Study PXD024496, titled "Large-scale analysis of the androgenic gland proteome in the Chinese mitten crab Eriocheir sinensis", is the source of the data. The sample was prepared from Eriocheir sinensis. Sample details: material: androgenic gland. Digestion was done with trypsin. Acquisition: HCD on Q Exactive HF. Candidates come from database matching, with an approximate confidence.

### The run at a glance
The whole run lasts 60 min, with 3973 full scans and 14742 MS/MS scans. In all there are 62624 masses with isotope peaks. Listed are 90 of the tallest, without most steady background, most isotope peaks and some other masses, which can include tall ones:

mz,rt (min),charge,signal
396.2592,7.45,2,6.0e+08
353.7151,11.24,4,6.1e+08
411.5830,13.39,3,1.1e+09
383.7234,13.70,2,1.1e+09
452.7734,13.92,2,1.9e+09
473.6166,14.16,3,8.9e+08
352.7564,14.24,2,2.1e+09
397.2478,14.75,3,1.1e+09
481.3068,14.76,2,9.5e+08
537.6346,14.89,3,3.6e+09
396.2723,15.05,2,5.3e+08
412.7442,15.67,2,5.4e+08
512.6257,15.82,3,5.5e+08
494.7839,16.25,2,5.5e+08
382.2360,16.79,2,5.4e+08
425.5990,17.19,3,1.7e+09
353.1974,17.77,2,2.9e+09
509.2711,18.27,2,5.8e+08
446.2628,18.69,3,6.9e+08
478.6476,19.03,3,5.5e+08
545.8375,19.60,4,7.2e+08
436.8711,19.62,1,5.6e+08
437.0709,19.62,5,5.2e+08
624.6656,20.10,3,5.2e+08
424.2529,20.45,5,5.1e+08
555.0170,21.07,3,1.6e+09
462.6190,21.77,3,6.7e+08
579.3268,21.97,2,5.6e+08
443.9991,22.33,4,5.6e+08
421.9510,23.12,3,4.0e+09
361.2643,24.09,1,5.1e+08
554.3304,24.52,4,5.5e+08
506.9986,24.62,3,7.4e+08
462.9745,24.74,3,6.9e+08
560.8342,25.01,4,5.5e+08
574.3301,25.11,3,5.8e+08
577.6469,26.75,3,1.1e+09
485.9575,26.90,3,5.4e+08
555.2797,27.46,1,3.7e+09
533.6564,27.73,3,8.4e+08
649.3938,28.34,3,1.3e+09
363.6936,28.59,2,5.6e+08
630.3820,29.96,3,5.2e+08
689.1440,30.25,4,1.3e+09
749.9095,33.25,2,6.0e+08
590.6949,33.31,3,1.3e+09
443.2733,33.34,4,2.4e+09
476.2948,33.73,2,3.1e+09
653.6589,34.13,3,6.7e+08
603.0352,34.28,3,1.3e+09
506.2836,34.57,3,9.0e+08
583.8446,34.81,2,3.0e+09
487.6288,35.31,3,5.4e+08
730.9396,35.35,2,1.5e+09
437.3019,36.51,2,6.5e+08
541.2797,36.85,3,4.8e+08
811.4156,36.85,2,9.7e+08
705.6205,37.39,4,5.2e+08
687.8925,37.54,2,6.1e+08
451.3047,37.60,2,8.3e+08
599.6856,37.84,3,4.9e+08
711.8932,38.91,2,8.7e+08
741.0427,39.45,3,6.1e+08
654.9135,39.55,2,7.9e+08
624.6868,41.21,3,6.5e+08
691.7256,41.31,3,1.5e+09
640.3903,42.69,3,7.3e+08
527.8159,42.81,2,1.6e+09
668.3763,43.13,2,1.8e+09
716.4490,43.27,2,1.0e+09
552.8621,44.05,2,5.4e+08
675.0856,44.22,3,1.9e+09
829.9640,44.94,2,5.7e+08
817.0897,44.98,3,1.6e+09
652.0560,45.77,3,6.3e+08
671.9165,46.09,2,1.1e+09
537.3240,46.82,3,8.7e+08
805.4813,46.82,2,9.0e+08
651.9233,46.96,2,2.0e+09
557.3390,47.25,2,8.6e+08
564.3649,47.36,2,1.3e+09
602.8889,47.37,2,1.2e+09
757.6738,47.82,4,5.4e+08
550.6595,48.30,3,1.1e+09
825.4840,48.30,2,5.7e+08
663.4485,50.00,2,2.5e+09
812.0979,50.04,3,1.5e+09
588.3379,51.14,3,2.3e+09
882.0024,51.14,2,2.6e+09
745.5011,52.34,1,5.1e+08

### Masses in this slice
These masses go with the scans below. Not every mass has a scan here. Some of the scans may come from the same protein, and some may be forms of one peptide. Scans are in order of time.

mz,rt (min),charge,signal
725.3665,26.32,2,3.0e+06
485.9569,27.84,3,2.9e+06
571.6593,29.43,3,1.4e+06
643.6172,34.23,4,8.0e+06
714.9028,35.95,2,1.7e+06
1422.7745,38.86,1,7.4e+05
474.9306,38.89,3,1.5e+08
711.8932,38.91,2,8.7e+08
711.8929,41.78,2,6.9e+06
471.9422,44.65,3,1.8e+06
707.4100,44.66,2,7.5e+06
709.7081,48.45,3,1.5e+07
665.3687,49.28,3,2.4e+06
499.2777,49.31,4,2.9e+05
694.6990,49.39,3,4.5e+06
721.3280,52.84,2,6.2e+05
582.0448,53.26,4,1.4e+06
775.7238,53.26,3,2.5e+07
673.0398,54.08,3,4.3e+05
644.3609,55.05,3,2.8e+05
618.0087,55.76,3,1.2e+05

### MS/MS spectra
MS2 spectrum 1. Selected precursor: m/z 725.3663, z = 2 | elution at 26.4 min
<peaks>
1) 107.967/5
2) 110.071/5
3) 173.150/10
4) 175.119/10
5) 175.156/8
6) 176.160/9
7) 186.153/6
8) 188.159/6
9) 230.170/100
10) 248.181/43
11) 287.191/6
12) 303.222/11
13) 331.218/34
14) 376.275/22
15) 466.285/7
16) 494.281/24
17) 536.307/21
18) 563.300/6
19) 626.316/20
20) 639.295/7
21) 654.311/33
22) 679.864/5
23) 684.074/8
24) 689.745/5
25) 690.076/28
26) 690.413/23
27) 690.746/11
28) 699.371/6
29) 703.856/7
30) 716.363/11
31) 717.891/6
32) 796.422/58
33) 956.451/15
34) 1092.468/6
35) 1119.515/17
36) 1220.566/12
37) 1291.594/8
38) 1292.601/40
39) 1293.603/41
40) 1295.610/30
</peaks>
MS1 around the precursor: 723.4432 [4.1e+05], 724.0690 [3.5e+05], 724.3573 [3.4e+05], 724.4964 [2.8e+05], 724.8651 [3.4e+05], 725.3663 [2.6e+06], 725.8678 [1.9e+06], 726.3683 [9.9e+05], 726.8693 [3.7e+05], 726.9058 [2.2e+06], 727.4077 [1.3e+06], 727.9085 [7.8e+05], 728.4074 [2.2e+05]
Ranking:
#1 [+229.1629]-TYC[+57.0215]PYC[+57.0215]K[+229.1629]	firm, 99%
Assignments:
<peaks>
1) 107.967/5 [?]
2) 110.071/5 [?]
3) 173.150/10 [?]
4) 175.119/10 [?]
5) 175.156/8 [?]
6) 176.160/9 [?]
7) 186.153/6 [?]
8) 188.159/6 [?]
9) 230.170/100 [tag ion]
10) 248.181/43 [?]
11) 287.191/6 [?]
12) 303.222/11 [a1]
13) 331.218/34 [b1]
14) 376.275/22 [y1]
15) 466.285/7 [a2]
16) 494.281/24 [b2]
17) 536.307/21 [y2]
18) 563.300/6 [?]
19) 626.316/20 [a3]
20) 639.295/7 [?]
21) 654.311/33 [b3]
22) 679.864/5 [?]
23) 684.074/8 [?]
24) 689.745/5 [?]
25) 690.076/28 [?]
26) 690.413/23 [?]
27) 690.746/11 [?]
28) 699.371/6 [y3]
29) 703.856/7 [?]
30) 716.363/11 [precursor-H2O++]
31) 717.891/6 [?]
32) 796.422/58 [y4]
33) 956.451/15 [y5]
34) 1092.468/6 [?]
35) 1119.515/17 [y6]
36) 1220.566/12 [?]
37) 1291.594/8 [?]
38) 1292.601/40 [?]
39) 1293.603/41 [?]
40) 1295.610/30 [?]
</peaks>

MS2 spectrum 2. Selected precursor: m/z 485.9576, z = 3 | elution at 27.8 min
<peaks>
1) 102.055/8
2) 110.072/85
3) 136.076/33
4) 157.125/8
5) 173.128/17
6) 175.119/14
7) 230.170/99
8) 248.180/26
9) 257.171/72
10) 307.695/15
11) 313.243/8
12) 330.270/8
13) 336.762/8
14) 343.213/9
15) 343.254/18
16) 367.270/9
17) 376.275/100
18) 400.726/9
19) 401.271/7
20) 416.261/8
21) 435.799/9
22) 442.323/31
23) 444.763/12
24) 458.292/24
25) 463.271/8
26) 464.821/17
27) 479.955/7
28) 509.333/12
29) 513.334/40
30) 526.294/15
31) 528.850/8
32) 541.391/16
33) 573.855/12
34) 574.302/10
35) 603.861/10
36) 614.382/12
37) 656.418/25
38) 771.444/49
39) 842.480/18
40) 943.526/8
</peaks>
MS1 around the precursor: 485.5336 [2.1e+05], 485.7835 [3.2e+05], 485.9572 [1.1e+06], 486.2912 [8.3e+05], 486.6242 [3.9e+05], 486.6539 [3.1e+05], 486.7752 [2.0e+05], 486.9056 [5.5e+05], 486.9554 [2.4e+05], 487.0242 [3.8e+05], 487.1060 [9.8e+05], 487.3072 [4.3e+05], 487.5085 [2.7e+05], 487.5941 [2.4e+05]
Ranking:
#1 [+229.1629]-IEQELTHK[+229.1629]	good, 85%
#2 anything else	speculative, 15%
Assignments:
<peaks>
1) 102.055/8 [imm(E)]
2) 110.072/85 [imm(H)]
3) 136.076/33 [?]
4) 157.125/8 [?]
5) 173.128/17 [?]
6) 175.119/14 [?]
7) 230.170/99 [tag ion]
8) 248.180/26 [?]
9) 257.171/72 [y2++]
10) 307.695/15 [y3++]
11) 313.243/8 [?]
12) 330.270/8 [?]
13) 336.762/8 [?]
14) 343.213/9 [?]
15) 343.254/18 [b1]
16) 367.270/9 [?]
17) 376.275/100 [y1]
18) 400.726/9 [?]
19) 401.271/7 [?]
20) 416.261/8 [?]
21) 435.799/9 [?]
22) 442.323/31 [?]
23) 444.763/12 [?]
24) 458.292/24 [?]
25) 463.271/8 [?]
26) 464.821/17 [?]
27) 479.955/7 [precursor-H2O+++]
28) 509.333/12 [?]
29) 513.334/40 [y2]
30) 526.294/15 [?]
31) 528.850/8 [?]
32) 541.391/16 [?]
33) 573.855/12 [?]
34) 574.302/10 [?]
35) 603.861/10 [?]
36) 614.382/12 [y3]
37) 656.418/25 [?]
38) 771.444/49 [?]
39) 842.480/18 [b5]
40) 943.526/8 [b6]
</peaks>

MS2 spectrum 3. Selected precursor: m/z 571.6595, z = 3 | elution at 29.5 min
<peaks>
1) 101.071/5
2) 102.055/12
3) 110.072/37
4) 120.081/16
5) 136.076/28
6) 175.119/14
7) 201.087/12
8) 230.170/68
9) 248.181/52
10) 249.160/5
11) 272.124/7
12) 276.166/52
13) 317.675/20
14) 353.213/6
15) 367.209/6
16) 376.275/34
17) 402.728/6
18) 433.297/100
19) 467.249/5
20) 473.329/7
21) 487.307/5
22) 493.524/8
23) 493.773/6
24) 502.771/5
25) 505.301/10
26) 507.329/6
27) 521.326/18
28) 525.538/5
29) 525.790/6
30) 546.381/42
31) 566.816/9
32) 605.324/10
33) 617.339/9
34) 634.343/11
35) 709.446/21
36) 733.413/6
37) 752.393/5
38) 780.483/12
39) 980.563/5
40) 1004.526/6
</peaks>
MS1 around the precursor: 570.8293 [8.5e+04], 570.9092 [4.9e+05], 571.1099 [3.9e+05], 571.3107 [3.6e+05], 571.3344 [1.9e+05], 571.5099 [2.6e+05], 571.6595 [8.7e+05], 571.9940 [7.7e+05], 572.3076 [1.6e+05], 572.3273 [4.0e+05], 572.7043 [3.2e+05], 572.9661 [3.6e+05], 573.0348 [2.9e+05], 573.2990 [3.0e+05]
Ranking:
#1 M[+15.9949]K[+229.1629]EVAEAYLGK[+229.1629]	firm, 99%
Assignments:
<peaks>
1) 101.071/5 [?]
2) 102.055/12 [imm(E)]
3) 110.072/37 [?]
4) 120.081/16 [?]
5) 136.076/28 [imm(Y)]
6) 175.119/14 [?]
7) 201.087/12 [internal AE]
8) 230.170/68 [tag ion]
9) 248.181/52 [?]
10) 249.160/5 [?]
11) 272.124/7 [internal AEA]
12) 276.166/52 [?]
13) 317.675/20 [b3++]
14) 353.213/6 [?]
15) 367.209/6 [b4++]
16) 376.275/34 [y1]
17) 402.728/6 [b5++]
18) 433.297/100 [y2]
19) 467.249/5 [b6++]
20) 473.329/7 [?]
21) 487.307/5 [internal K[+229.1629]E]
22) 493.524/8 [?]
23) 493.773/6 [?]
24) 502.771/5 [b7++]
25) 505.301/10 [b2]
26) 507.329/6 [?]
27) 521.326/18 [?]
28) 525.538/5 [?]
29) 525.790/6 [?]
30) 546.381/42 [y3]
31) 566.816/9 [?]
32) 605.324/10 [?]
33) 617.339/9 [?]
34) 634.343/11 [b3]
35) 709.446/21 [y4]
36) 733.413/6 [b4]
37) 752.393/5 [?]
38) 780.483/12 [y5]
39) 980.563/5 [y7]
40) 1004.526/6 [b7]
</peaks>

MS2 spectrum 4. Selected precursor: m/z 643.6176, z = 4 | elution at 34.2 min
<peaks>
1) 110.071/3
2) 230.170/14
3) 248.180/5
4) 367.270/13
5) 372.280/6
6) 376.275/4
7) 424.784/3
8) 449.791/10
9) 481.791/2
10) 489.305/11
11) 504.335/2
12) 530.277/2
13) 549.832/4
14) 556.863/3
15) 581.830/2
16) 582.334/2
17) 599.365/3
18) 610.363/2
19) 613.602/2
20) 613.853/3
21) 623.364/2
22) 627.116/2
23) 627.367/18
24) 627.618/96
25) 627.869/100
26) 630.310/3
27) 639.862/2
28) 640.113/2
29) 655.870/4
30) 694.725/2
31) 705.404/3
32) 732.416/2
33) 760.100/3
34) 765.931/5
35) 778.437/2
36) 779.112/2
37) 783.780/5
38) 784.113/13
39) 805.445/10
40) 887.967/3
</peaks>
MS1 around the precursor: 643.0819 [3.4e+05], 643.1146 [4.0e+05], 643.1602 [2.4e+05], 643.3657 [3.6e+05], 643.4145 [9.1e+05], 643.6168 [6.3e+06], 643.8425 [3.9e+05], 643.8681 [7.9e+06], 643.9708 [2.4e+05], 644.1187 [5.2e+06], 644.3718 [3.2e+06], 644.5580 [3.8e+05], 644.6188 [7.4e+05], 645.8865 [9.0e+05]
Ranking:
#1 [+229.1629]-M[+15.9949]IK[+229.1629]DAEVFADEDK[+229.1629]K[+229.1629]	firm, 99%
Assignments:
<peaks>
1) 110.071/3 [?]
2) 230.170/14 [tag ion]
3) 248.180/5 [?]
4) 367.270/13 [y2++]
5) 372.280/6 [?]
6) 376.275/4 [y1]
7) 424.784/3 [y3++]
8) 449.791/10 [?]
9) 481.791/2 [b4++]
10) 489.305/11 [y4++]
11) 504.335/2 [?]
12) 530.277/2 [?]
13) 549.832/4 [?]
14) 556.863/3 [?]
15) 581.830/2 [b6++]
16) 582.334/2 [y6++]
17) 599.365/3 [?]
18) 610.363/2 [?]
19) 613.602/2 [?]
20) 613.853/3 [?]
21) 623.364/2 [?]
22) 627.116/2 [?]
23) 627.367/18 [?]
24) 627.618/96 [precursor-CH4SO++++]
25) 627.869/100 [precursor-CH4SO++++ M+1]
26) 630.310/3 [?]
27) 639.862/2 [?]
28) 640.113/2 [?]
29) 655.870/4 [y7++]
30) 694.725/2 [y12+++]
31) 705.404/3 [y8++]
32) 732.416/2 [y13+++]
33) 760.100/3 [?]
34) 765.931/5 [?]
35) 778.437/2 [?]
36) 779.112/2 [?]
37) 783.780/5 [?]
38) 784.113/13 [?]
39) 805.445/10 [y10++]
40) 887.967/3 [?]
</peaks>

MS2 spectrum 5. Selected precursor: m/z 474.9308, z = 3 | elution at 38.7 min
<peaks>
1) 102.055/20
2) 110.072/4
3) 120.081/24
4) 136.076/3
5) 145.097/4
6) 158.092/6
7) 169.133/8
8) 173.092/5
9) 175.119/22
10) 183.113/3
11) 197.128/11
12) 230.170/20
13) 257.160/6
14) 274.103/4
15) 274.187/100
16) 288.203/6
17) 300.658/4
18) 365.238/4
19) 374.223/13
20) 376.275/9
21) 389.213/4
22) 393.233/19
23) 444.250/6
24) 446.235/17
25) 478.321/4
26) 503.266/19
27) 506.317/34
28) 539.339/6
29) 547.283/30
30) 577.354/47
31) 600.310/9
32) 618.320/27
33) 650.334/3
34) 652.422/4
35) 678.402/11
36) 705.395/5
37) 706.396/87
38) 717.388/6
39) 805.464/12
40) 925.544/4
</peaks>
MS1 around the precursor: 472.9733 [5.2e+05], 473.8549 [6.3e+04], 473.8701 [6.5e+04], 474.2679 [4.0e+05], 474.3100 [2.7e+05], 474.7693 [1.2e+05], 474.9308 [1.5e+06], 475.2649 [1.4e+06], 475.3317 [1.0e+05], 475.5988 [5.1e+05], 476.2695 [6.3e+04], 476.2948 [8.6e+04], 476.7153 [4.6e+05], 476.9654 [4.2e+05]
Ranking:
#1 [+229.1629]-YLAEVATGDVR	firm, 99%
Assignments:
<peaks>
1) 102.055/20 [imm(E)]
2) 110.072/4 [?]
3) 120.081/24 [?]
4) 136.076/3 [imm(Y)]
5) 145.097/4 [internal AT-CO]
6) 158.092/6 [y1-NH3]
7) 169.133/8 [?]
8) 173.092/5 [internal AT]
9) 175.119/22 [y1]
10) 183.113/3 [?]
11) 197.128/11 [?]
12) 230.170/20 [tag ion]
13) 257.160/6 [y2-NH3]
14) 274.103/4 [internal TGD]
15) 274.187/100 [y2]
16) 288.203/6 [?]
17) 300.658/4 [y6-H2O++]
18) 365.238/4 [a1]
19) 374.223/13 [?]
20) 376.275/9 [?]
21) 389.213/4 [y3]
22) 393.233/19 [b1]
23) 444.250/6 [?]
24) 446.235/17 [y4]
25) 478.321/4 [a2]
26) 503.266/19 [?]
27) 506.317/34 [b2]
28) 539.339/6 [?]
29) 547.283/30 [y5]
30) 577.354/47 [b3]
31) 600.310/9 [y6-H2O]
32) 618.320/27 [y6]
33) 650.334/3 [?]
34) 652.422/4 [?]
35) 678.402/11 [a4]
36) 705.395/5 [?]
37) 706.396/87 [b4]
38) 717.388/6 [y7]
39) 805.464/12 [b5]
40) 925.544/4 [?]
</peaks>

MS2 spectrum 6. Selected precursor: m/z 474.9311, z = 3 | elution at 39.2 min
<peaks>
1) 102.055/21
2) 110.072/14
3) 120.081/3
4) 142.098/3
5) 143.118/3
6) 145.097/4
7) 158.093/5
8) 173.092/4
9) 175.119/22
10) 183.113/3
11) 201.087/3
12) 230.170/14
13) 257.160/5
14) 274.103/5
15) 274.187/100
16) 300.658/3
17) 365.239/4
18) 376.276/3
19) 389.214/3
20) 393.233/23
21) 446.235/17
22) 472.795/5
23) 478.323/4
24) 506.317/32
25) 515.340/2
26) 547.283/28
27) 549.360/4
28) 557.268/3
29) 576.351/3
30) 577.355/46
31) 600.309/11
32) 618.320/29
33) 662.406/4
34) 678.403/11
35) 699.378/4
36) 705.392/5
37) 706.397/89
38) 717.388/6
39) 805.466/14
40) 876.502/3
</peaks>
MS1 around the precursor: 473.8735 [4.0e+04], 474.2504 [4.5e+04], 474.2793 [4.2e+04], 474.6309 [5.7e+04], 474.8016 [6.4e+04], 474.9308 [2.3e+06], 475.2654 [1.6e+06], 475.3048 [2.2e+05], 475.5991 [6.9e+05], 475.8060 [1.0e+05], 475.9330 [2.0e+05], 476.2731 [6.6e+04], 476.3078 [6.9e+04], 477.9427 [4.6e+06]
Same precursor as scan 5. Recurring here: that scan's b5, y1, y2, y3, y4, y5, y6 and y7.
Ranking:
#1 [+229.1629]-YLAEVATGDVR	firm, 99%
Assignments:
<peaks>
1) 102.055/21 [imm(E)]
2) 110.072/14 [?]
3) 120.081/3 [?]
4) 142.098/3 [?]
5) 143.118/3 [?]
6) 145.097/4 [internal AT-CO]
7) 158.093/5 [y1-NH3]
8) 173.092/4 [internal AT]
9) 175.119/22 [y1]
10) 183.113/3 [?]
11) 201.087/3 [internal AE]
12) 230.170/14 [tag ion]
13) 257.160/5 [y2-NH3]
14) 274.103/5 [internal TGD]
15) 274.187/100 [y2]
16) 300.658/3 [y6-H2O++]
17) 365.239/4 [a1]
18) 376.276/3 [?]
19) 389.214/3 [y3]
20) 393.233/23 [b1]
21) 446.235/17 [y4]
22) 472.795/5 [?]
23) 478.323/4 [a2]
24) 506.317/32 [b2]
25) 515.340/2 [?]
26) 547.283/28 [y5]
27) 549.360/4 [a3]
28) 557.268/3 [?]
29) 576.351/3 [?]
30) 577.355/46 [b3]
31) 600.309/11 [y6-H2O]
32) 618.320/29 [y6]
33) 662.406/4 [?]
34) 678.403/11 [a4]
35) 699.378/4 [y7-H2O]
36) 705.392/5 [?]
37) 706.397/89 [b4]
38) 717.388/6 [y7]
39) 805.466/14 [b5]
40) 876.502/3 [b6]
</peaks>

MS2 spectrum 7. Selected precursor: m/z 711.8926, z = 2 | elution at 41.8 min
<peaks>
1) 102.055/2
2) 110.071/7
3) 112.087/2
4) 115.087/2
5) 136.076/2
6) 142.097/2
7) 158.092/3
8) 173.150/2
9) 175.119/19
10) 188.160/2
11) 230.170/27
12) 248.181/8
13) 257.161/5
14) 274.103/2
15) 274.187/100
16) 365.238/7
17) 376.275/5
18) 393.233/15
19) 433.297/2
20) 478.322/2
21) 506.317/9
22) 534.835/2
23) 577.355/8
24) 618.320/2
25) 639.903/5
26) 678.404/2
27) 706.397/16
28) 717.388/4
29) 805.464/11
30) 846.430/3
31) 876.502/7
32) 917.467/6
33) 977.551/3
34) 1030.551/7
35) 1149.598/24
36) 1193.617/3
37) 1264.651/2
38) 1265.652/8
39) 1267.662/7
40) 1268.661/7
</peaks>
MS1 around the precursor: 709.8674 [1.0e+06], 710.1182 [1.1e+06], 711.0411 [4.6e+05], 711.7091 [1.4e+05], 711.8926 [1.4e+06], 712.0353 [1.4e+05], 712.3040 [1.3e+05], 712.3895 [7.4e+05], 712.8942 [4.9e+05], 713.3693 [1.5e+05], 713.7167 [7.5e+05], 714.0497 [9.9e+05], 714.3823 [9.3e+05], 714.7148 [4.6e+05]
The same neutral mass as scan 5, at another charge, but 3 min later. Shared peaks include that scan's b2, b3, b4, b5, y1, y2, y6 and y7.
Ranking:
#1 [+229.1629]-YLAEVATGDVR	firm, 99%
Assignments:
<peaks>
1) 102.055/2 [imm(E)]
2) 110.071/7 [?]
3) 112.087/2 [imm(R-NH3)]
4) 115.087/2 [?]
5) 136.076/2 [imm(Y)]
6) 142.097/2 [?]
7) 158.092/3 [y1-NH3]
8) 173.150/2 [?]
9) 175.119/19 [y1]
10) 188.160/2 [?]
11) 230.170/27 [tag ion]
12) 248.181/8 [?]
13) 257.161/5 [y2-NH3]
14) 274.103/2 [internal TGD]
15) 274.187/100 [y2]
16) 365.238/7 [a1]
17) 376.275/5 [?]
18) 393.233/15 [b1]
19) 433.297/2 [?]
20) 478.322/2 [a2]
21) 506.317/9 [b2]
22) 534.835/2 [?]
23) 577.355/8 [b3]
24) 618.320/2 [y6]
25) 639.903/5 [?]
26) 678.404/2 [a4]
27) 706.397/16 [b4]
28) 717.388/4 [y7]
29) 805.464/11 [b5]
30) 846.430/3 [y8]
31) 876.502/7 [b6]
32) 917.467/6 [y9]
33) 977.551/3 [b7]
34) 1030.551/7 [y10]
35) 1149.598/24 [b9]
36) 1193.617/3 [?]
37) 1264.651/2 [?]
38) 1265.652/8 [?]
39) 1267.662/7 [?]
40) 1268.661/7 [?]
</peaks>

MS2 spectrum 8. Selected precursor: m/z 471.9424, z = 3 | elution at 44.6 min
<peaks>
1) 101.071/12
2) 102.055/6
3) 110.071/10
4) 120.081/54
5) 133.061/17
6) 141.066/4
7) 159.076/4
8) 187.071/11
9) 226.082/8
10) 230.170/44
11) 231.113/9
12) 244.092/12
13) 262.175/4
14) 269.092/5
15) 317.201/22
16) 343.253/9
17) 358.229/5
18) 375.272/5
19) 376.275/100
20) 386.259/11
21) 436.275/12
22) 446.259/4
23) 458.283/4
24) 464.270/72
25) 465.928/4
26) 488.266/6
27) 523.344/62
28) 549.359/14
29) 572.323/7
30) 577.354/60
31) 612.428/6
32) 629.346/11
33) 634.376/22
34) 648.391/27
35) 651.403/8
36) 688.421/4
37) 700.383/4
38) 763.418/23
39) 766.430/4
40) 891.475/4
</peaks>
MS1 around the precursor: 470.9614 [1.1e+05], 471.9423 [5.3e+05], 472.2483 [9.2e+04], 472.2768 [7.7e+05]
Ranking:
#1 [+229.1629]-SFIAN[+0.9840]QFK[+229.1629]	firm, 99%
Assignments:
<peaks>
1) 101.071/12 [imm(Q)]
2) 102.055/6 [?]
3) 110.071/10 [?]
4) 120.081/54 [imm(F)]
5) 133.061/17 [?]
6) 141.066/4 [?]
7) 159.076/4 [internal AN[+0.9840]-CO]
8) 187.071/11 [internal AN[+0.9840]]
9) 226.082/8 [?]
10) 230.170/44 [tag ion]
11) 231.113/9 [?]
12) 244.092/12 [internal N[+0.9840]Q]
13) 262.175/4 [y2++]
14) 269.092/5 [?]
15) 317.201/22 [b1]
16) 343.253/9 [?]
17) 358.229/5 [?]
18) 375.272/5 [?]
19) 376.275/100 [y1]
20) 386.259/11 [?]
21) 436.275/12 [a2]
22) 446.259/4 [b2-H2O]
23) 458.283/4 [?]
24) 464.270/72 [b2]
25) 465.928/4 [?]
26) 488.266/6 [?]
27) 523.344/62 [y2]
28) 549.359/14 [a3]
29) 572.323/7 [?]
30) 577.354/60 [b3]
31) 612.428/6 [?]
32) 629.346/11 [?]
33) 634.376/22 [y3-NH3]
34) 648.391/27 [b4]
35) 651.403/8 [y3]
36) 688.421/4 [?]
37) 700.383/4 [?]
38) 763.418/23 [b5]
39) 766.430/4 [y4]
40) 891.475/4 [b6]
</peaks>

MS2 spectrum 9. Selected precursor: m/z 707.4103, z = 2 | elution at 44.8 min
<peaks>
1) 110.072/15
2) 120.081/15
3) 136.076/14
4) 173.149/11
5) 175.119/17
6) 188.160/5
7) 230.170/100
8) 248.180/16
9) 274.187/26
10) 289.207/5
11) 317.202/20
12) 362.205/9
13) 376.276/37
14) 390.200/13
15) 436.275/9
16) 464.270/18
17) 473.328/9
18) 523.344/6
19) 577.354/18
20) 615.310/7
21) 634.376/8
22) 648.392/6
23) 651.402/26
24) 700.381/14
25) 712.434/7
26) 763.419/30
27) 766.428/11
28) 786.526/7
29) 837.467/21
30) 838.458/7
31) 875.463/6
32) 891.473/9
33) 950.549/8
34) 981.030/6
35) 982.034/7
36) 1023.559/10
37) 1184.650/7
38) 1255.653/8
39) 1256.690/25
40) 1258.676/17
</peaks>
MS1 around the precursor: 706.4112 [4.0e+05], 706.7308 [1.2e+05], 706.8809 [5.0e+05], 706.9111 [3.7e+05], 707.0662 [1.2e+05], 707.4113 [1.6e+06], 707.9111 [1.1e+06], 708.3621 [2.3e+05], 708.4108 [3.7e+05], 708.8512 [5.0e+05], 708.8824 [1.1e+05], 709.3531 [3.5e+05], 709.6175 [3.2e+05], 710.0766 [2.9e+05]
The same neutral mass as scan 8, at another charge and at about the same time. The peaks in common include scan 8's b3, b4, b5, b6, y1, y2, y3 and y4.
Ranking:
#1 [+229.1629]-SFIAN[+0.9840]QFK[+229.1629]	firm, 99%
Assignments:
<peaks>
1) 110.072/15 [?]
2) 120.081/15 [imm(F)]
3) 136.076/14 [?]
4) 173.149/11 [?]
5) 175.119/17 [?]
6) 188.160/5 [?]
7) 230.170/100 [tag ion]
8) 248.180/16 [?]
9) 274.187/26 [?]
10) 289.207/5 [a1]
11) 317.202/20 [b1]
12) 362.205/9 [?]
13) 376.276/37 [y1]
14) 390.200/13 [?]
15) 436.275/9 [a2]
16) 464.270/18 [b2]
17) 473.328/9 [?]
18) 523.344/6 [y2]
19) 577.354/18 [b3]
20) 615.310/7 [?]
21) 634.376/8 [y3-NH3]
22) 648.392/6 [b4]
23) 651.402/26 [y3]
24) 700.381/14 [?]
25) 712.434/7 [?]
26) 763.419/30 [b5]
27) 766.428/11 [y4]
28) 786.526/7 [?]
29) 837.467/21 [y5]
30) 838.458/7 [?]
31) 875.463/6 [?]
32) 891.473/9 [b6]
33) 950.549/8 [y6]
34) 981.030/6 [?]
35) 982.034/7 [?]
36) 1023.559/10 [?]
37) 1184.650/7 [?]
38) 1255.653/8 [?]
39) 1256.690/25 [?]
40) 1258.676/17 [?]
</peaks>

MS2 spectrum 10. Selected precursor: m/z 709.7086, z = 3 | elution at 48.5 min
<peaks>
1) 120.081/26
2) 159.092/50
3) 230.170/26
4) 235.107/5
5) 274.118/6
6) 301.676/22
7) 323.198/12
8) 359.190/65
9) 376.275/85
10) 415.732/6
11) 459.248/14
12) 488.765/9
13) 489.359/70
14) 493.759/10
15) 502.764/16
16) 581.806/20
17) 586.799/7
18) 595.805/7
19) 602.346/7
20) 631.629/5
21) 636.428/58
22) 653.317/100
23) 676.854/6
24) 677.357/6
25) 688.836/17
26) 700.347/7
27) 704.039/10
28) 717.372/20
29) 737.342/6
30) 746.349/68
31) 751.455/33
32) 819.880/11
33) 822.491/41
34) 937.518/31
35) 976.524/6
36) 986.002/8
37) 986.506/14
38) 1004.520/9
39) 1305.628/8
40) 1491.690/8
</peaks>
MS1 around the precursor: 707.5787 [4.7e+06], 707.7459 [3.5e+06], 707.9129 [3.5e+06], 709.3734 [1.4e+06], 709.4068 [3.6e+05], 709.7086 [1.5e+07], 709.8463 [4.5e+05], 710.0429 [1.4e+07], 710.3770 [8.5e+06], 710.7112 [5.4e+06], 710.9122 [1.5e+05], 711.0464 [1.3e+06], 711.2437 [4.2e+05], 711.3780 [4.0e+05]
Ranking:
#1 [+229.1629]-RTDDISSWDADFLK[+229.1629]	firm, 99%
Assignments:
<peaks>
1) 120.081/26 [imm(F)]
2) 159.092/50 [imm(W)]
3) 230.170/26 [tag ion]
4) 235.107/5 [?]
5) 274.118/6 [internal SW]
6) 301.676/22 [b3++]
7) 323.198/12 [?]
8) 359.190/65 [b4++]
9) 376.275/85 [y1]
10) 415.732/6 [b5++]
11) 459.248/14 [b6++]
12) 488.765/9 [?]
13) 489.359/70 [y2]
14) 493.759/10 [b7-H2O++]
15) 502.764/16 [b7++]
16) 581.806/20 [?]
17) 586.799/7 [b8-H2O++]
18) 595.805/7 [b8++]
19) 602.346/7 [b3]
20) 631.629/5 [?]
21) 636.428/58 [y3]
22) 653.317/100 [b9++]
23) 676.854/6 [?]
24) 677.357/6 [?]
25) 688.836/17 [b10++]
26) 700.347/7 [b4-NH3]
27) 704.039/10 [precursor-NH3+++]
28) 717.372/20 [b4]
29) 737.342/6 [b11-H2O++]
30) 746.349/68 [b11++]
31) 751.455/33 [y4]
32) 819.880/11 [b12++]
33) 822.491/41 [y5]
34) 937.518/31 [y6]
35) 976.524/6 [a7]
36) 986.002/8 [?]
37) 986.506/14 [b7-H2O]
38) 1004.520/9 [b7]
39) 1305.628/8 [b9]
40) 1491.690/8 [b11]
</peaks>

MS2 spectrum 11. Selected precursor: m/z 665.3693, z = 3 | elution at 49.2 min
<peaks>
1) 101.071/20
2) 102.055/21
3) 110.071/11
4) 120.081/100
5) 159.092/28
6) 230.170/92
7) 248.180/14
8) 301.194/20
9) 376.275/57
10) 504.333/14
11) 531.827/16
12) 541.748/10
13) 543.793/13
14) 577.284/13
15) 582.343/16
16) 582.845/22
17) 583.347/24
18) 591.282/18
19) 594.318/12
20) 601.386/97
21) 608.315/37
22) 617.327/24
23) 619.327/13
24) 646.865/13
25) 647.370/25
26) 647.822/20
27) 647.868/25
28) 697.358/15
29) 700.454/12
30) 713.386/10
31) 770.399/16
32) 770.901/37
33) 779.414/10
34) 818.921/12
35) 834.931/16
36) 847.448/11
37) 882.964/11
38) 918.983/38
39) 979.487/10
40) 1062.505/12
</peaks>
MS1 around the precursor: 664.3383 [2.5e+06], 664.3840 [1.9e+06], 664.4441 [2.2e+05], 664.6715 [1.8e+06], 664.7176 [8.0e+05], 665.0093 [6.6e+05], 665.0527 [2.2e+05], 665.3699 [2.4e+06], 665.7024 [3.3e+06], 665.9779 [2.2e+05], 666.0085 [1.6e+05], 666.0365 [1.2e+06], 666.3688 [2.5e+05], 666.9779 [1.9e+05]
Ranking:
#1 [+229.1629]-AGMQWEQVIVPQK[+229.1629] with a sodium ion in place of a proton (+21.982 Da) (unlocalised)	good, 90%
Assignments:
<peaks>
1) 101.071/20 [imm(Q)]
2) 102.055/21 [?]
3) 110.071/11 [?]
4) 120.081/100 [?]
5) 159.092/28 [imm(W)]
6) 230.170/92 [tag ion]
7) 248.180/14 [?]
8) 301.194/20 [y3++]
9) 376.275/57 [y1]
10) 504.333/14 [y2]
11) 531.827/16 [?]
12) 541.748/10 [?]
13) 543.793/13 [?]
14) 577.284/13 [?]
15) 582.343/16 [?]
16) 582.845/22 [?]
17) 583.347/24 [?]
18) 591.282/18 [?]
19) 594.318/12 [?]
20) 601.386/97 [y3]
21) 608.315/37 [?]
22) 617.327/24 [b4]
23) 619.327/13 [?]
24) 646.865/13 [?]
25) 647.370/25 [?]
26) 647.822/20 [?]
27) 647.868/25 [?]
28) 697.358/15 [?]
29) 700.454/12 [y4]
30) 713.386/10 [?]
31) 770.399/16 [?]
32) 770.901/37 [?]
33) 779.414/10 [?]
34) 818.921/12 [?]
35) 834.931/16 [?]
36) 847.448/11 [y12++]
37) 882.964/11 [?]
38) 918.983/38 [?]
39) 979.487/10 [?]
40) 1062.505/12 [?]
</peaks>

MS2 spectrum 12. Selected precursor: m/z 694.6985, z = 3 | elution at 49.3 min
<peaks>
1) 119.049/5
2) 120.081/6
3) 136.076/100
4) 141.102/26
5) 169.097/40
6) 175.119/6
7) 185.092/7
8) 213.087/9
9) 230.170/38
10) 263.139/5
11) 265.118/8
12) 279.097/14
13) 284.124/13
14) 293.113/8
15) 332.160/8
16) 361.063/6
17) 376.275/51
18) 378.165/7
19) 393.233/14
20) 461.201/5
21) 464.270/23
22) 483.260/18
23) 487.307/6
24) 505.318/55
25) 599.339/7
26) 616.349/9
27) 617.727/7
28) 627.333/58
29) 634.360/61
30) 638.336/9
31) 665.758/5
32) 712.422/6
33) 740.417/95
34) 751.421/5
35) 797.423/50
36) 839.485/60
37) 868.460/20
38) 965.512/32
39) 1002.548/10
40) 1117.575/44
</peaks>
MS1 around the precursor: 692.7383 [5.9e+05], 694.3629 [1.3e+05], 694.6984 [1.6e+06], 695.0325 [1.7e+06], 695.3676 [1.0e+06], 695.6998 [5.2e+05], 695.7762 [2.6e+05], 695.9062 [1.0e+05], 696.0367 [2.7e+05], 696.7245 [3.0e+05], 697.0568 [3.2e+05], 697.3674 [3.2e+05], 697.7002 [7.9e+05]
Ranking:
#1 [+229.1629]-YAYLVYDPAYEEK[+229.1629]	firm, 99%
Assignments:
<peaks>
1) 119.049/5 [?]
2) 120.081/6 [?]
3) 136.076/100 [imm(Y)]
4) 141.102/26 [internal PA-CO]
5) 169.097/40 [internal PA]
6) 175.119/6 [?]
7) 185.092/7 [internal DP-CO]
8) 213.087/9 [internal DP]
9) 230.170/38 [tag ion]
10) 263.139/5 [internal VY]
11) 265.118/8 [internal YE-CO]
12) 279.097/14 [internal YD]
13) 284.124/13 [internal DPA]
14) 293.113/8 [internal YE]
15) 332.160/8 [internal PAY]
16) 361.063/6 [?]
17) 376.275/51 [y1]
18) 378.165/7 [internal VYD]
19) 393.233/14 [b1]
20) 461.201/5 [internal PAYE]
21) 464.270/23 [b2]
22) 483.260/18 [y6++]
23) 487.307/6 [y2-H2O]
24) 505.318/55 [y2]
25) 599.339/7 [a3]
26) 616.349/9 [y3-H2O]
27) 617.727/7 [?]
28) 627.333/58 [b3]
29) 634.360/61 [y3]
30) 638.336/9 [?]
31) 665.758/5 [?]
32) 712.422/6 [a4]
33) 740.417/95 [b4]
34) 751.421/5 [?]
35) 797.423/50 [y4]
36) 839.485/60 [b5]
37) 868.460/20 [y5]
38) 965.512/32 [y6]
39) 1002.548/10 [b6]
40) 1117.575/44 [b7]
</peaks>

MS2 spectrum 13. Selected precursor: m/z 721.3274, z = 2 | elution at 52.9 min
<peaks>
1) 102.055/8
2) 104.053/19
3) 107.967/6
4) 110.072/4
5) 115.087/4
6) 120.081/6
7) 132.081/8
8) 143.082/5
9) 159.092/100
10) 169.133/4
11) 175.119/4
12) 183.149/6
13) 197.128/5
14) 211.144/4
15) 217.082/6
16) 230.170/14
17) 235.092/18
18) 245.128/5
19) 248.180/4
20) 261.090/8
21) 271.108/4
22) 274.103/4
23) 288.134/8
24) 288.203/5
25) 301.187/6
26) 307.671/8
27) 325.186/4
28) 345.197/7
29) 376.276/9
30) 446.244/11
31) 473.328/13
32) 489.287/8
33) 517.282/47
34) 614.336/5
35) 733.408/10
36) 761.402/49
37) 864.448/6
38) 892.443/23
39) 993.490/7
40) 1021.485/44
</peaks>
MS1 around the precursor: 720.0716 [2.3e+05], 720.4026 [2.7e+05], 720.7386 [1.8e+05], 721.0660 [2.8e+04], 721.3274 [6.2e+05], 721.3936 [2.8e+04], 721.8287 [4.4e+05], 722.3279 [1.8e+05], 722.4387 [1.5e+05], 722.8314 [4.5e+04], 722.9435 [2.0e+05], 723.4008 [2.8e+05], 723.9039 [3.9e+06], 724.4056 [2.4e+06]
Ranking:
#1 [+229.1629]-DTAPFMEWTD	firm, 99%
Assignments:
<peaks>
1) 102.055/8 [imm(E)]
2) 104.053/19 [imm(M)]
3) 107.967/6 [?]
4) 110.072/4 [?]
5) 115.087/4 [?]
6) 120.081/6 [imm(F)]
7) 132.081/8 [?]
8) 143.082/5 [?]
9) 159.092/100 [imm(W)]
10) 169.133/4 [?]
11) 175.119/4 [?]
12) 183.149/6 [?]
13) 197.128/5 [?]
14) 211.144/4 [?]
15) 217.082/6 [y2-H2O]
16) 230.170/14 [tag ion]
17) 235.092/18 [y2]
18) 245.128/5 [internal PF]
19) 248.180/4 [?]
20) 261.090/8 [internal ME]
21) 271.108/4 [?]
22) 274.103/4 [?]
23) 288.134/8 [internal WT]
24) 288.203/5 [?]
25) 301.187/6 [?]
26) 307.671/8 [?]
27) 325.186/4 [?]
28) 345.197/7 [b1]
29) 376.276/9 [?]
30) 446.244/11 [b2]
31) 473.328/13 [?]
32) 489.287/8 [a3]
33) 517.282/47 [b3]
34) 614.336/5 [b4]
35) 733.408/10 [a5]
36) 761.402/49 [b5]
37) 864.448/6 [a6]
38) 892.443/23 [b6]
39) 993.490/7 [a7]
40) 1021.485/44 [b7]
</peaks>

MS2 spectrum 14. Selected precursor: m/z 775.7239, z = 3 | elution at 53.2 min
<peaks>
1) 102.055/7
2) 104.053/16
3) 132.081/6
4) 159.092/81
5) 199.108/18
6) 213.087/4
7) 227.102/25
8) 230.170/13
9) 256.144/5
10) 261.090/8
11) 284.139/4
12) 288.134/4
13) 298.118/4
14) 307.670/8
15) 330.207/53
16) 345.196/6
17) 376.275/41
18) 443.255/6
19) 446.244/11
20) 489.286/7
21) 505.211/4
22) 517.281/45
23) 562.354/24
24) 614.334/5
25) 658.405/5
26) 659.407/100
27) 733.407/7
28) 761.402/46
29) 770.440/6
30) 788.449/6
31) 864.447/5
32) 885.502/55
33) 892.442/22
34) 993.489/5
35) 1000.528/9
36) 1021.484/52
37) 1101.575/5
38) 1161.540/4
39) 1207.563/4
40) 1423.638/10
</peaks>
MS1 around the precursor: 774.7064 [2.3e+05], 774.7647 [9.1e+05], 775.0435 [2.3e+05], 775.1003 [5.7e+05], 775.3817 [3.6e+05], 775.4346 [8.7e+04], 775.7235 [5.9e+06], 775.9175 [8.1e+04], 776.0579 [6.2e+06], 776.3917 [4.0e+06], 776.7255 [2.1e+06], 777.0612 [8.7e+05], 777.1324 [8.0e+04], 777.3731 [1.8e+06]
Ranking:
#1 [+229.1629]-DTAPFMEW[+15.9949]TDPEPWK[+229.1629] via the M+1 peak	good, 90%
Assignments:
<peaks>
1) 102.055/7 [imm(E)]
2) 104.053/16 [imm(M)]
3) 132.081/6 [?]
4) 159.092/81 [imm(W)]
5) 199.108/18 [internal PE-CO]
6) 213.087/4 [internal DP]
7) 227.102/25 [internal PE]
8) 230.170/13 [tag ion]
9) 256.144/5 [internal PW-CO]
10) 261.090/8 [internal ME]
11) 284.139/4 [internal PW]
12) 288.134/4 [?]
13) 298.118/4 [?]
14) 307.670/8 [?]
15) 330.207/53 [y3++]
16) 345.196/6 [b1]
17) 376.275/41 [y1]
18) 443.255/6 [y5++]
19) 446.244/11 [b2]
20) 489.286/7 [a3]
21) 505.211/4 [internal PFME]
22) 517.281/45 [b3]
23) 562.354/24 [y2]
24) 614.334/5 [b4]
25) 658.405/5 [?]
26) 659.407/100 [y3]
27) 733.407/7 [a5]
28) 761.402/46 [b5]
29) 770.440/6 [y4-H2O]
30) 788.449/6 [y4]
31) 864.447/5 [a6]
32) 885.502/55 [y5]
33) 892.442/22 [b6]
34) 993.489/5 [a7]
35) 1000.528/9 [y6]
36) 1021.484/52 [b7]
37) 1101.575/5 [y7]
38) 1161.540/4 [?]
39) 1207.563/4 [?]
40) 1423.638/10 [?]
</peaks>

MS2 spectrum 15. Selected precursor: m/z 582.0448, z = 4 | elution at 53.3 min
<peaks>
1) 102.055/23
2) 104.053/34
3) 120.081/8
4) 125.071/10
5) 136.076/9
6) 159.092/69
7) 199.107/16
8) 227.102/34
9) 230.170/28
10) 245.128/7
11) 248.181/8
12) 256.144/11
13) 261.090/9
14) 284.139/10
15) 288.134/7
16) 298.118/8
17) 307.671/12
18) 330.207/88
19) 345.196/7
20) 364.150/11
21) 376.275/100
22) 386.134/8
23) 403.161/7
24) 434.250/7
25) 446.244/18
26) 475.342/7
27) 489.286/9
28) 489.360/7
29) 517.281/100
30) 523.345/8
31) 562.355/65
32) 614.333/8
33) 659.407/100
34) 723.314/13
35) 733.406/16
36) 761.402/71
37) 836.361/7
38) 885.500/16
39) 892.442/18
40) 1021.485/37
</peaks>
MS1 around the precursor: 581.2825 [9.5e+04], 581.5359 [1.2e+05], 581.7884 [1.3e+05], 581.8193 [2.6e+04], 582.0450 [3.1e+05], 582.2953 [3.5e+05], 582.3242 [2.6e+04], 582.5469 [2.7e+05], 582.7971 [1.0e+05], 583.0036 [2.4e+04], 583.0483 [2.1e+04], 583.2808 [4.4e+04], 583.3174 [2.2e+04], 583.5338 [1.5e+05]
Ranking:
#1 [+229.1629]-DTAPFMEW[+15.9949]TDPEPWK[+229.1629] via the M+1 peak	good, 85%
#2 anything else	speculative, 15%
Assignments:
<peaks>
1) 102.055/23 [imm(E)]
2) 104.053/34 [imm(M)]
3) 120.081/8 [imm(F)]
4) 125.071/10 [?]
5) 136.076/9 [?]
6) 159.092/69 [imm(W)]
7) 199.107/16 [internal PE-CO]
8) 227.102/34 [internal PE]
9) 230.170/28 [tag ion]
10) 245.128/7 [internal PF]
11) 248.181/8 [?]
12) 256.144/11 [internal PW-CO]
13) 261.090/9 [internal ME]
14) 284.139/10 [internal PW]
15) 288.134/7 [?]
16) 298.118/8 [?]
17) 307.671/12 [?]
18) 330.207/88 [y3++]
19) 345.196/7 [b1]
20) 364.150/11 [?]
21) 376.275/100 [y1]
22) 386.134/8 [?]
23) 403.161/7 [?]
24) 434.250/7 [y5-H2O++]
25) 446.244/18 [b2]
26) 475.342/7 [?]
27) 489.286/9 [a3]
28) 489.360/7 [?]
29) 517.281/100 [b3]
30) 523.345/8 [?]
31) 562.355/65 [y2]
32) 614.333/8 [b4]
33) 659.407/100 [y3]
34) 723.314/13 [?]
35) 733.406/16 [a5]
36) 761.402/71 [b5]
37) 836.361/7 [?]
38) 885.500/16 [y5]
39) 892.442/18 [b6]
40) 1021.485/37 [b7]
</peaks>

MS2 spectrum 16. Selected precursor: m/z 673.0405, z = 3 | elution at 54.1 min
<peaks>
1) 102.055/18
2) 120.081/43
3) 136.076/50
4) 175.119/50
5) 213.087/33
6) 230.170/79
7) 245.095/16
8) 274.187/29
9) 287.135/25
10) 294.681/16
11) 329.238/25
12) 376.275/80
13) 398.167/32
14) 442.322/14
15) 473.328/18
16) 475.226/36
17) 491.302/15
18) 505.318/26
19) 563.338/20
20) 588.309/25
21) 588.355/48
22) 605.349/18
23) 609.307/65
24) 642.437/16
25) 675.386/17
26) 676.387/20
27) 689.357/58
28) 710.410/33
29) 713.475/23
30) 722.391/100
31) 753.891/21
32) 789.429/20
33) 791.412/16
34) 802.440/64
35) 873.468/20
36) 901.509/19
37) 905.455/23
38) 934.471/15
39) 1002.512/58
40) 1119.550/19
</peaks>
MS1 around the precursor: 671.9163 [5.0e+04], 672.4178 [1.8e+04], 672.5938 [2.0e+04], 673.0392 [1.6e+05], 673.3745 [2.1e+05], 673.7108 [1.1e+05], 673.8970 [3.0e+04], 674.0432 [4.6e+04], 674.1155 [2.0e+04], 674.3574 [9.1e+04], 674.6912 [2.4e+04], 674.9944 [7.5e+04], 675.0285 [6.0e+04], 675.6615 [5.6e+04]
Ranking:
#1 [+229.1629]-SVFFYEILNSPDK[+229.1629]	firm, 99%
Assignments:
<peaks>
1) 102.055/18 [imm(E)]
2) 120.081/43 [imm(F)]
3) 136.076/50 [imm(Y)]
4) 175.119/50 [?]
5) 213.087/33 [?]
6) 230.170/79 [tag ion]
7) 245.095/16 [?]
8) 274.187/29 [?]
9) 287.135/25 [?]
10) 294.681/16 [y3++]
11) 329.238/25 [?]
12) 376.275/80 [y1]
13) 398.167/32 [?]
14) 442.322/14 [?]
15) 473.328/18 [?]
16) 475.226/36 [?]
17) 491.302/15 [y2]
18) 505.318/26 [?]
19) 563.338/20 [b3]
20) 588.309/25 [?]
21) 588.355/48 [y3]
22) 605.349/18 [?]
23) 609.307/65 [?]
24) 642.437/16 [?]
25) 675.386/17 [y4]
26) 676.387/20 [?]
27) 689.357/58 [?]
28) 710.410/33 [b4]
29) 713.475/23 [?]
30) 722.391/100 [?]
31) 753.891/21 [?]
32) 789.429/20 [y5]
33) 791.412/16 [?]
34) 802.440/64 [?]
35) 873.468/20 [b5]
36) 901.509/19 [?]
37) 905.455/23 [?]
38) 934.471/15 [?]
39) 1002.512/58 [b6]
40) 1119.550/19 [?]
</peaks>

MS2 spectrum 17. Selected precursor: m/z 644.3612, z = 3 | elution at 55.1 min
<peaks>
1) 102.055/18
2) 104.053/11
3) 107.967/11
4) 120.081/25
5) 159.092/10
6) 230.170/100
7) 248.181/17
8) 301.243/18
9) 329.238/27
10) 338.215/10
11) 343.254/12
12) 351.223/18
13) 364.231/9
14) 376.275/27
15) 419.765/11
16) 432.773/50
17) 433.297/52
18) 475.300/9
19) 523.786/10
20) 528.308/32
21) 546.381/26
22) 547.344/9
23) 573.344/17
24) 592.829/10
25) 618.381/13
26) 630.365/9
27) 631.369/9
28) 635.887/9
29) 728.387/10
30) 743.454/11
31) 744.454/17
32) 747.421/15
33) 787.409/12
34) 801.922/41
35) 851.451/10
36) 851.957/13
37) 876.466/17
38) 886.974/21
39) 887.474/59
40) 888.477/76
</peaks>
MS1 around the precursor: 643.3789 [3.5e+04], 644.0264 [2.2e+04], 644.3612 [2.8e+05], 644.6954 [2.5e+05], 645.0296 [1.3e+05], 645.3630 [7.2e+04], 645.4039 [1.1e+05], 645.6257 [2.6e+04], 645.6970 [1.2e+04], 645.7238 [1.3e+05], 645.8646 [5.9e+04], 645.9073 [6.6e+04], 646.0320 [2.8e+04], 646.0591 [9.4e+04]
Ranking: not identified

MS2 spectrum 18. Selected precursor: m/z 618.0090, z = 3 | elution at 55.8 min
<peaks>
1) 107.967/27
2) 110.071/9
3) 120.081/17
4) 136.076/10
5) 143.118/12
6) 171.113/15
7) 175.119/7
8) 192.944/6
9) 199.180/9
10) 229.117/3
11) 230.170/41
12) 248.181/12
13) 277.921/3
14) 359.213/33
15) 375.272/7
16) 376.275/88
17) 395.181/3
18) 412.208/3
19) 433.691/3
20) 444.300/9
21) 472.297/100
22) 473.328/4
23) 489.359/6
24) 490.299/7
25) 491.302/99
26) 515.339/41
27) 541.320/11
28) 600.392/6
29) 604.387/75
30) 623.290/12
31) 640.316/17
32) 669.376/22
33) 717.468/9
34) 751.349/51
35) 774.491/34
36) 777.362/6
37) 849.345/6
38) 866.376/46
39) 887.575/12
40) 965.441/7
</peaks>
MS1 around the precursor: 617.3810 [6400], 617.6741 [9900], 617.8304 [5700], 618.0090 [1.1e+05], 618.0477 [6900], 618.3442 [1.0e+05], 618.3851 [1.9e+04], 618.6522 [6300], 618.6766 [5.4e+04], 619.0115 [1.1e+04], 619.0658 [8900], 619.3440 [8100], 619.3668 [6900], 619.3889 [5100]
Ranking:
#1 [+229.1629]-EIC[+47.9847]QDVLGLLDK[+229.1629]	good, 90%
Assignments:
<peaks>
1) 107.967/27 [?]
2) 110.071/9 [?]
3) 120.081/17 [?]
4) 136.076/10 [?]
5) 143.118/12 [internal LG-CO]
6) 171.113/15 [internal LG]
7) 175.119/7 [?]
8) 192.944/6 [?]
9) 199.180/9 [?]
10) 229.117/3 [internal LD]
11) 230.170/41 [tag ion]
12) 248.181/12 [?]
13) 277.921/3 [?]
14) 359.213/33 [b1]
15) 375.272/7 [?]
16) 376.275/88 [y1]
17) 395.181/3 [?]
18) 412.208/3 [?]
19) 433.691/3 [?]
20) 444.300/9 [?]
21) 472.297/100 [b2]
22) 473.328/4 [?]
23) 489.359/6 [?]
24) 490.299/7 [?]
25) 491.302/99 [y2]
26) 515.339/41 [?]
27) 541.320/11 [?]
28) 600.392/6 [?]
29) 604.387/75 [y3]
30) 623.290/12 [b3]
31) 640.316/17 [?]
32) 669.376/22 [?]
33) 717.468/9 [y4]
34) 751.349/51 [b4]
35) 774.491/34 [y5]
36) 777.362/6 [?]
37) 849.345/6 [b5-NH3]
38) 866.376/46 [b5]
39) 887.575/12 [y6]
40) 965.441/7 [b6]
</peaks>

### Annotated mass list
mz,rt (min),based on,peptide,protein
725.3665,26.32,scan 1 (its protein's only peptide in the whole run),[+229.1629]-TYC[+57.0215]PYC[+57.0215]K[+229.1629],"Glutaredoxin-2, mitochondrial (A0A455KW76) (rests on one peptide)"
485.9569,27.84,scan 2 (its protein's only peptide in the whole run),[+229.1629]-IEQELTHK[+229.1629],Cul1 (rests on one peptide)
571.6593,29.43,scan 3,M[+15.9949]K[+229.1629]EVAEAYLGK[+229.1629],HSP70
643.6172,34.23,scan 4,[+229.1629]-M[+15.9949]IK[+229.1629]DAEVFADEDK[+229.1629]K[+229.1629],HSP70
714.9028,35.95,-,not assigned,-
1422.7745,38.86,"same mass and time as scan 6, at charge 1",[+229.1629]-YLAEVATGDVR,14-3-3 protein zeta (K7P5U0)
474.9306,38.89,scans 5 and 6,[+229.1629]-YLAEVATGDVR,14-3-3 protein zeta (K7P5U0)
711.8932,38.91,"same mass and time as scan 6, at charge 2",[+229.1629]-YLAEVATGDVR,14-3-3 protein zeta (K7P5U0)
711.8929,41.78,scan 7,[+229.1629]-YLAEVATGDVR,14-3-3 protein zeta (K7P5U0)
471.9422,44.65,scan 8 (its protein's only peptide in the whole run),[+229.1629]-SFIAN[+0.9840]QFK[+229.1629],SCPc (rests on one peptide)
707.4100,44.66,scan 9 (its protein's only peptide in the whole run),[+229.1629]-SFIAN[+0.9840]QFK[+229.1629],SCPc (rests on one peptide)
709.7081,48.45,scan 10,[+229.1629]-RTDDISSWDADFLK[+229.1629],S-phase kinase-associated protein 1 (I6LKV1)
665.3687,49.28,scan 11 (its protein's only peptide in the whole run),[+229.1629]-AGMQWEQVIVPQK[+229.1629] with a sodium ion in place of a proton (+21.982 Da); the site is not settled,protein-glutamine gamma-glutamyltransferase (J9PCH1) (rests on one peptide)
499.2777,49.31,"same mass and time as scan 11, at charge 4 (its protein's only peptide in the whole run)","[+229.1629]-AGMQWEQVIVPQK[+229.1629], carrying a sodium ion in place of a proton (+21.982 Da) at an undetermined site",protein-glutamine gamma-glutamyltransferase (J9PCH1) (rests on one peptide)
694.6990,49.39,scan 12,[+229.1629]-YAYLVYDPAYEEK[+229.1629],GST
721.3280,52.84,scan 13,[+229.1629]-DTAPFMEWTD,FAMeT
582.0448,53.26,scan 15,[+229.1629]-DTAPFMEW[+15.9949]TDPEPWK[+229.1629] via the M+1 peak,FAMeT
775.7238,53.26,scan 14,[+229.1629]-DTAPFMEW[+15.9949]TDPEPWK[+229.1629] via the M+1 peak,FAMeT
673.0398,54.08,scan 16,[+229.1629]-SVFFYEILNSPDK[+229.1629],14-3-3 protein zeta (K7P5U0)
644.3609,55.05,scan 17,not assigned,-
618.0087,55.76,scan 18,[+229.1629]-EIC[+47.9847]QDVLGLLDK[+229.1629],14-3-3 protein zeta (K7P5U0)

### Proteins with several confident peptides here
- Scans 3 and 4: 2 peptides of Heat shock protein 70 (HSP70, A0AAF0Z394, Eriocheir sinensis). These scans cover residues 152-162 and 540-553 of its 654 residues.
- Scans 5, 6, 7, 16 and 18: 3 peptides of 14-3-3 protein zeta (K7P5U0, Eriocheir sinensis). These scans cover residues 93-104, 129-139 and 176-188 of its 247 residues.
- Scans 13, 14 and 15: 2 peptides of Farnesoic acid O-methyltransferase (FAMeT, D0ENM5, Eriocheir sinensis). These scans cover residues 242-256 of its 276 residues.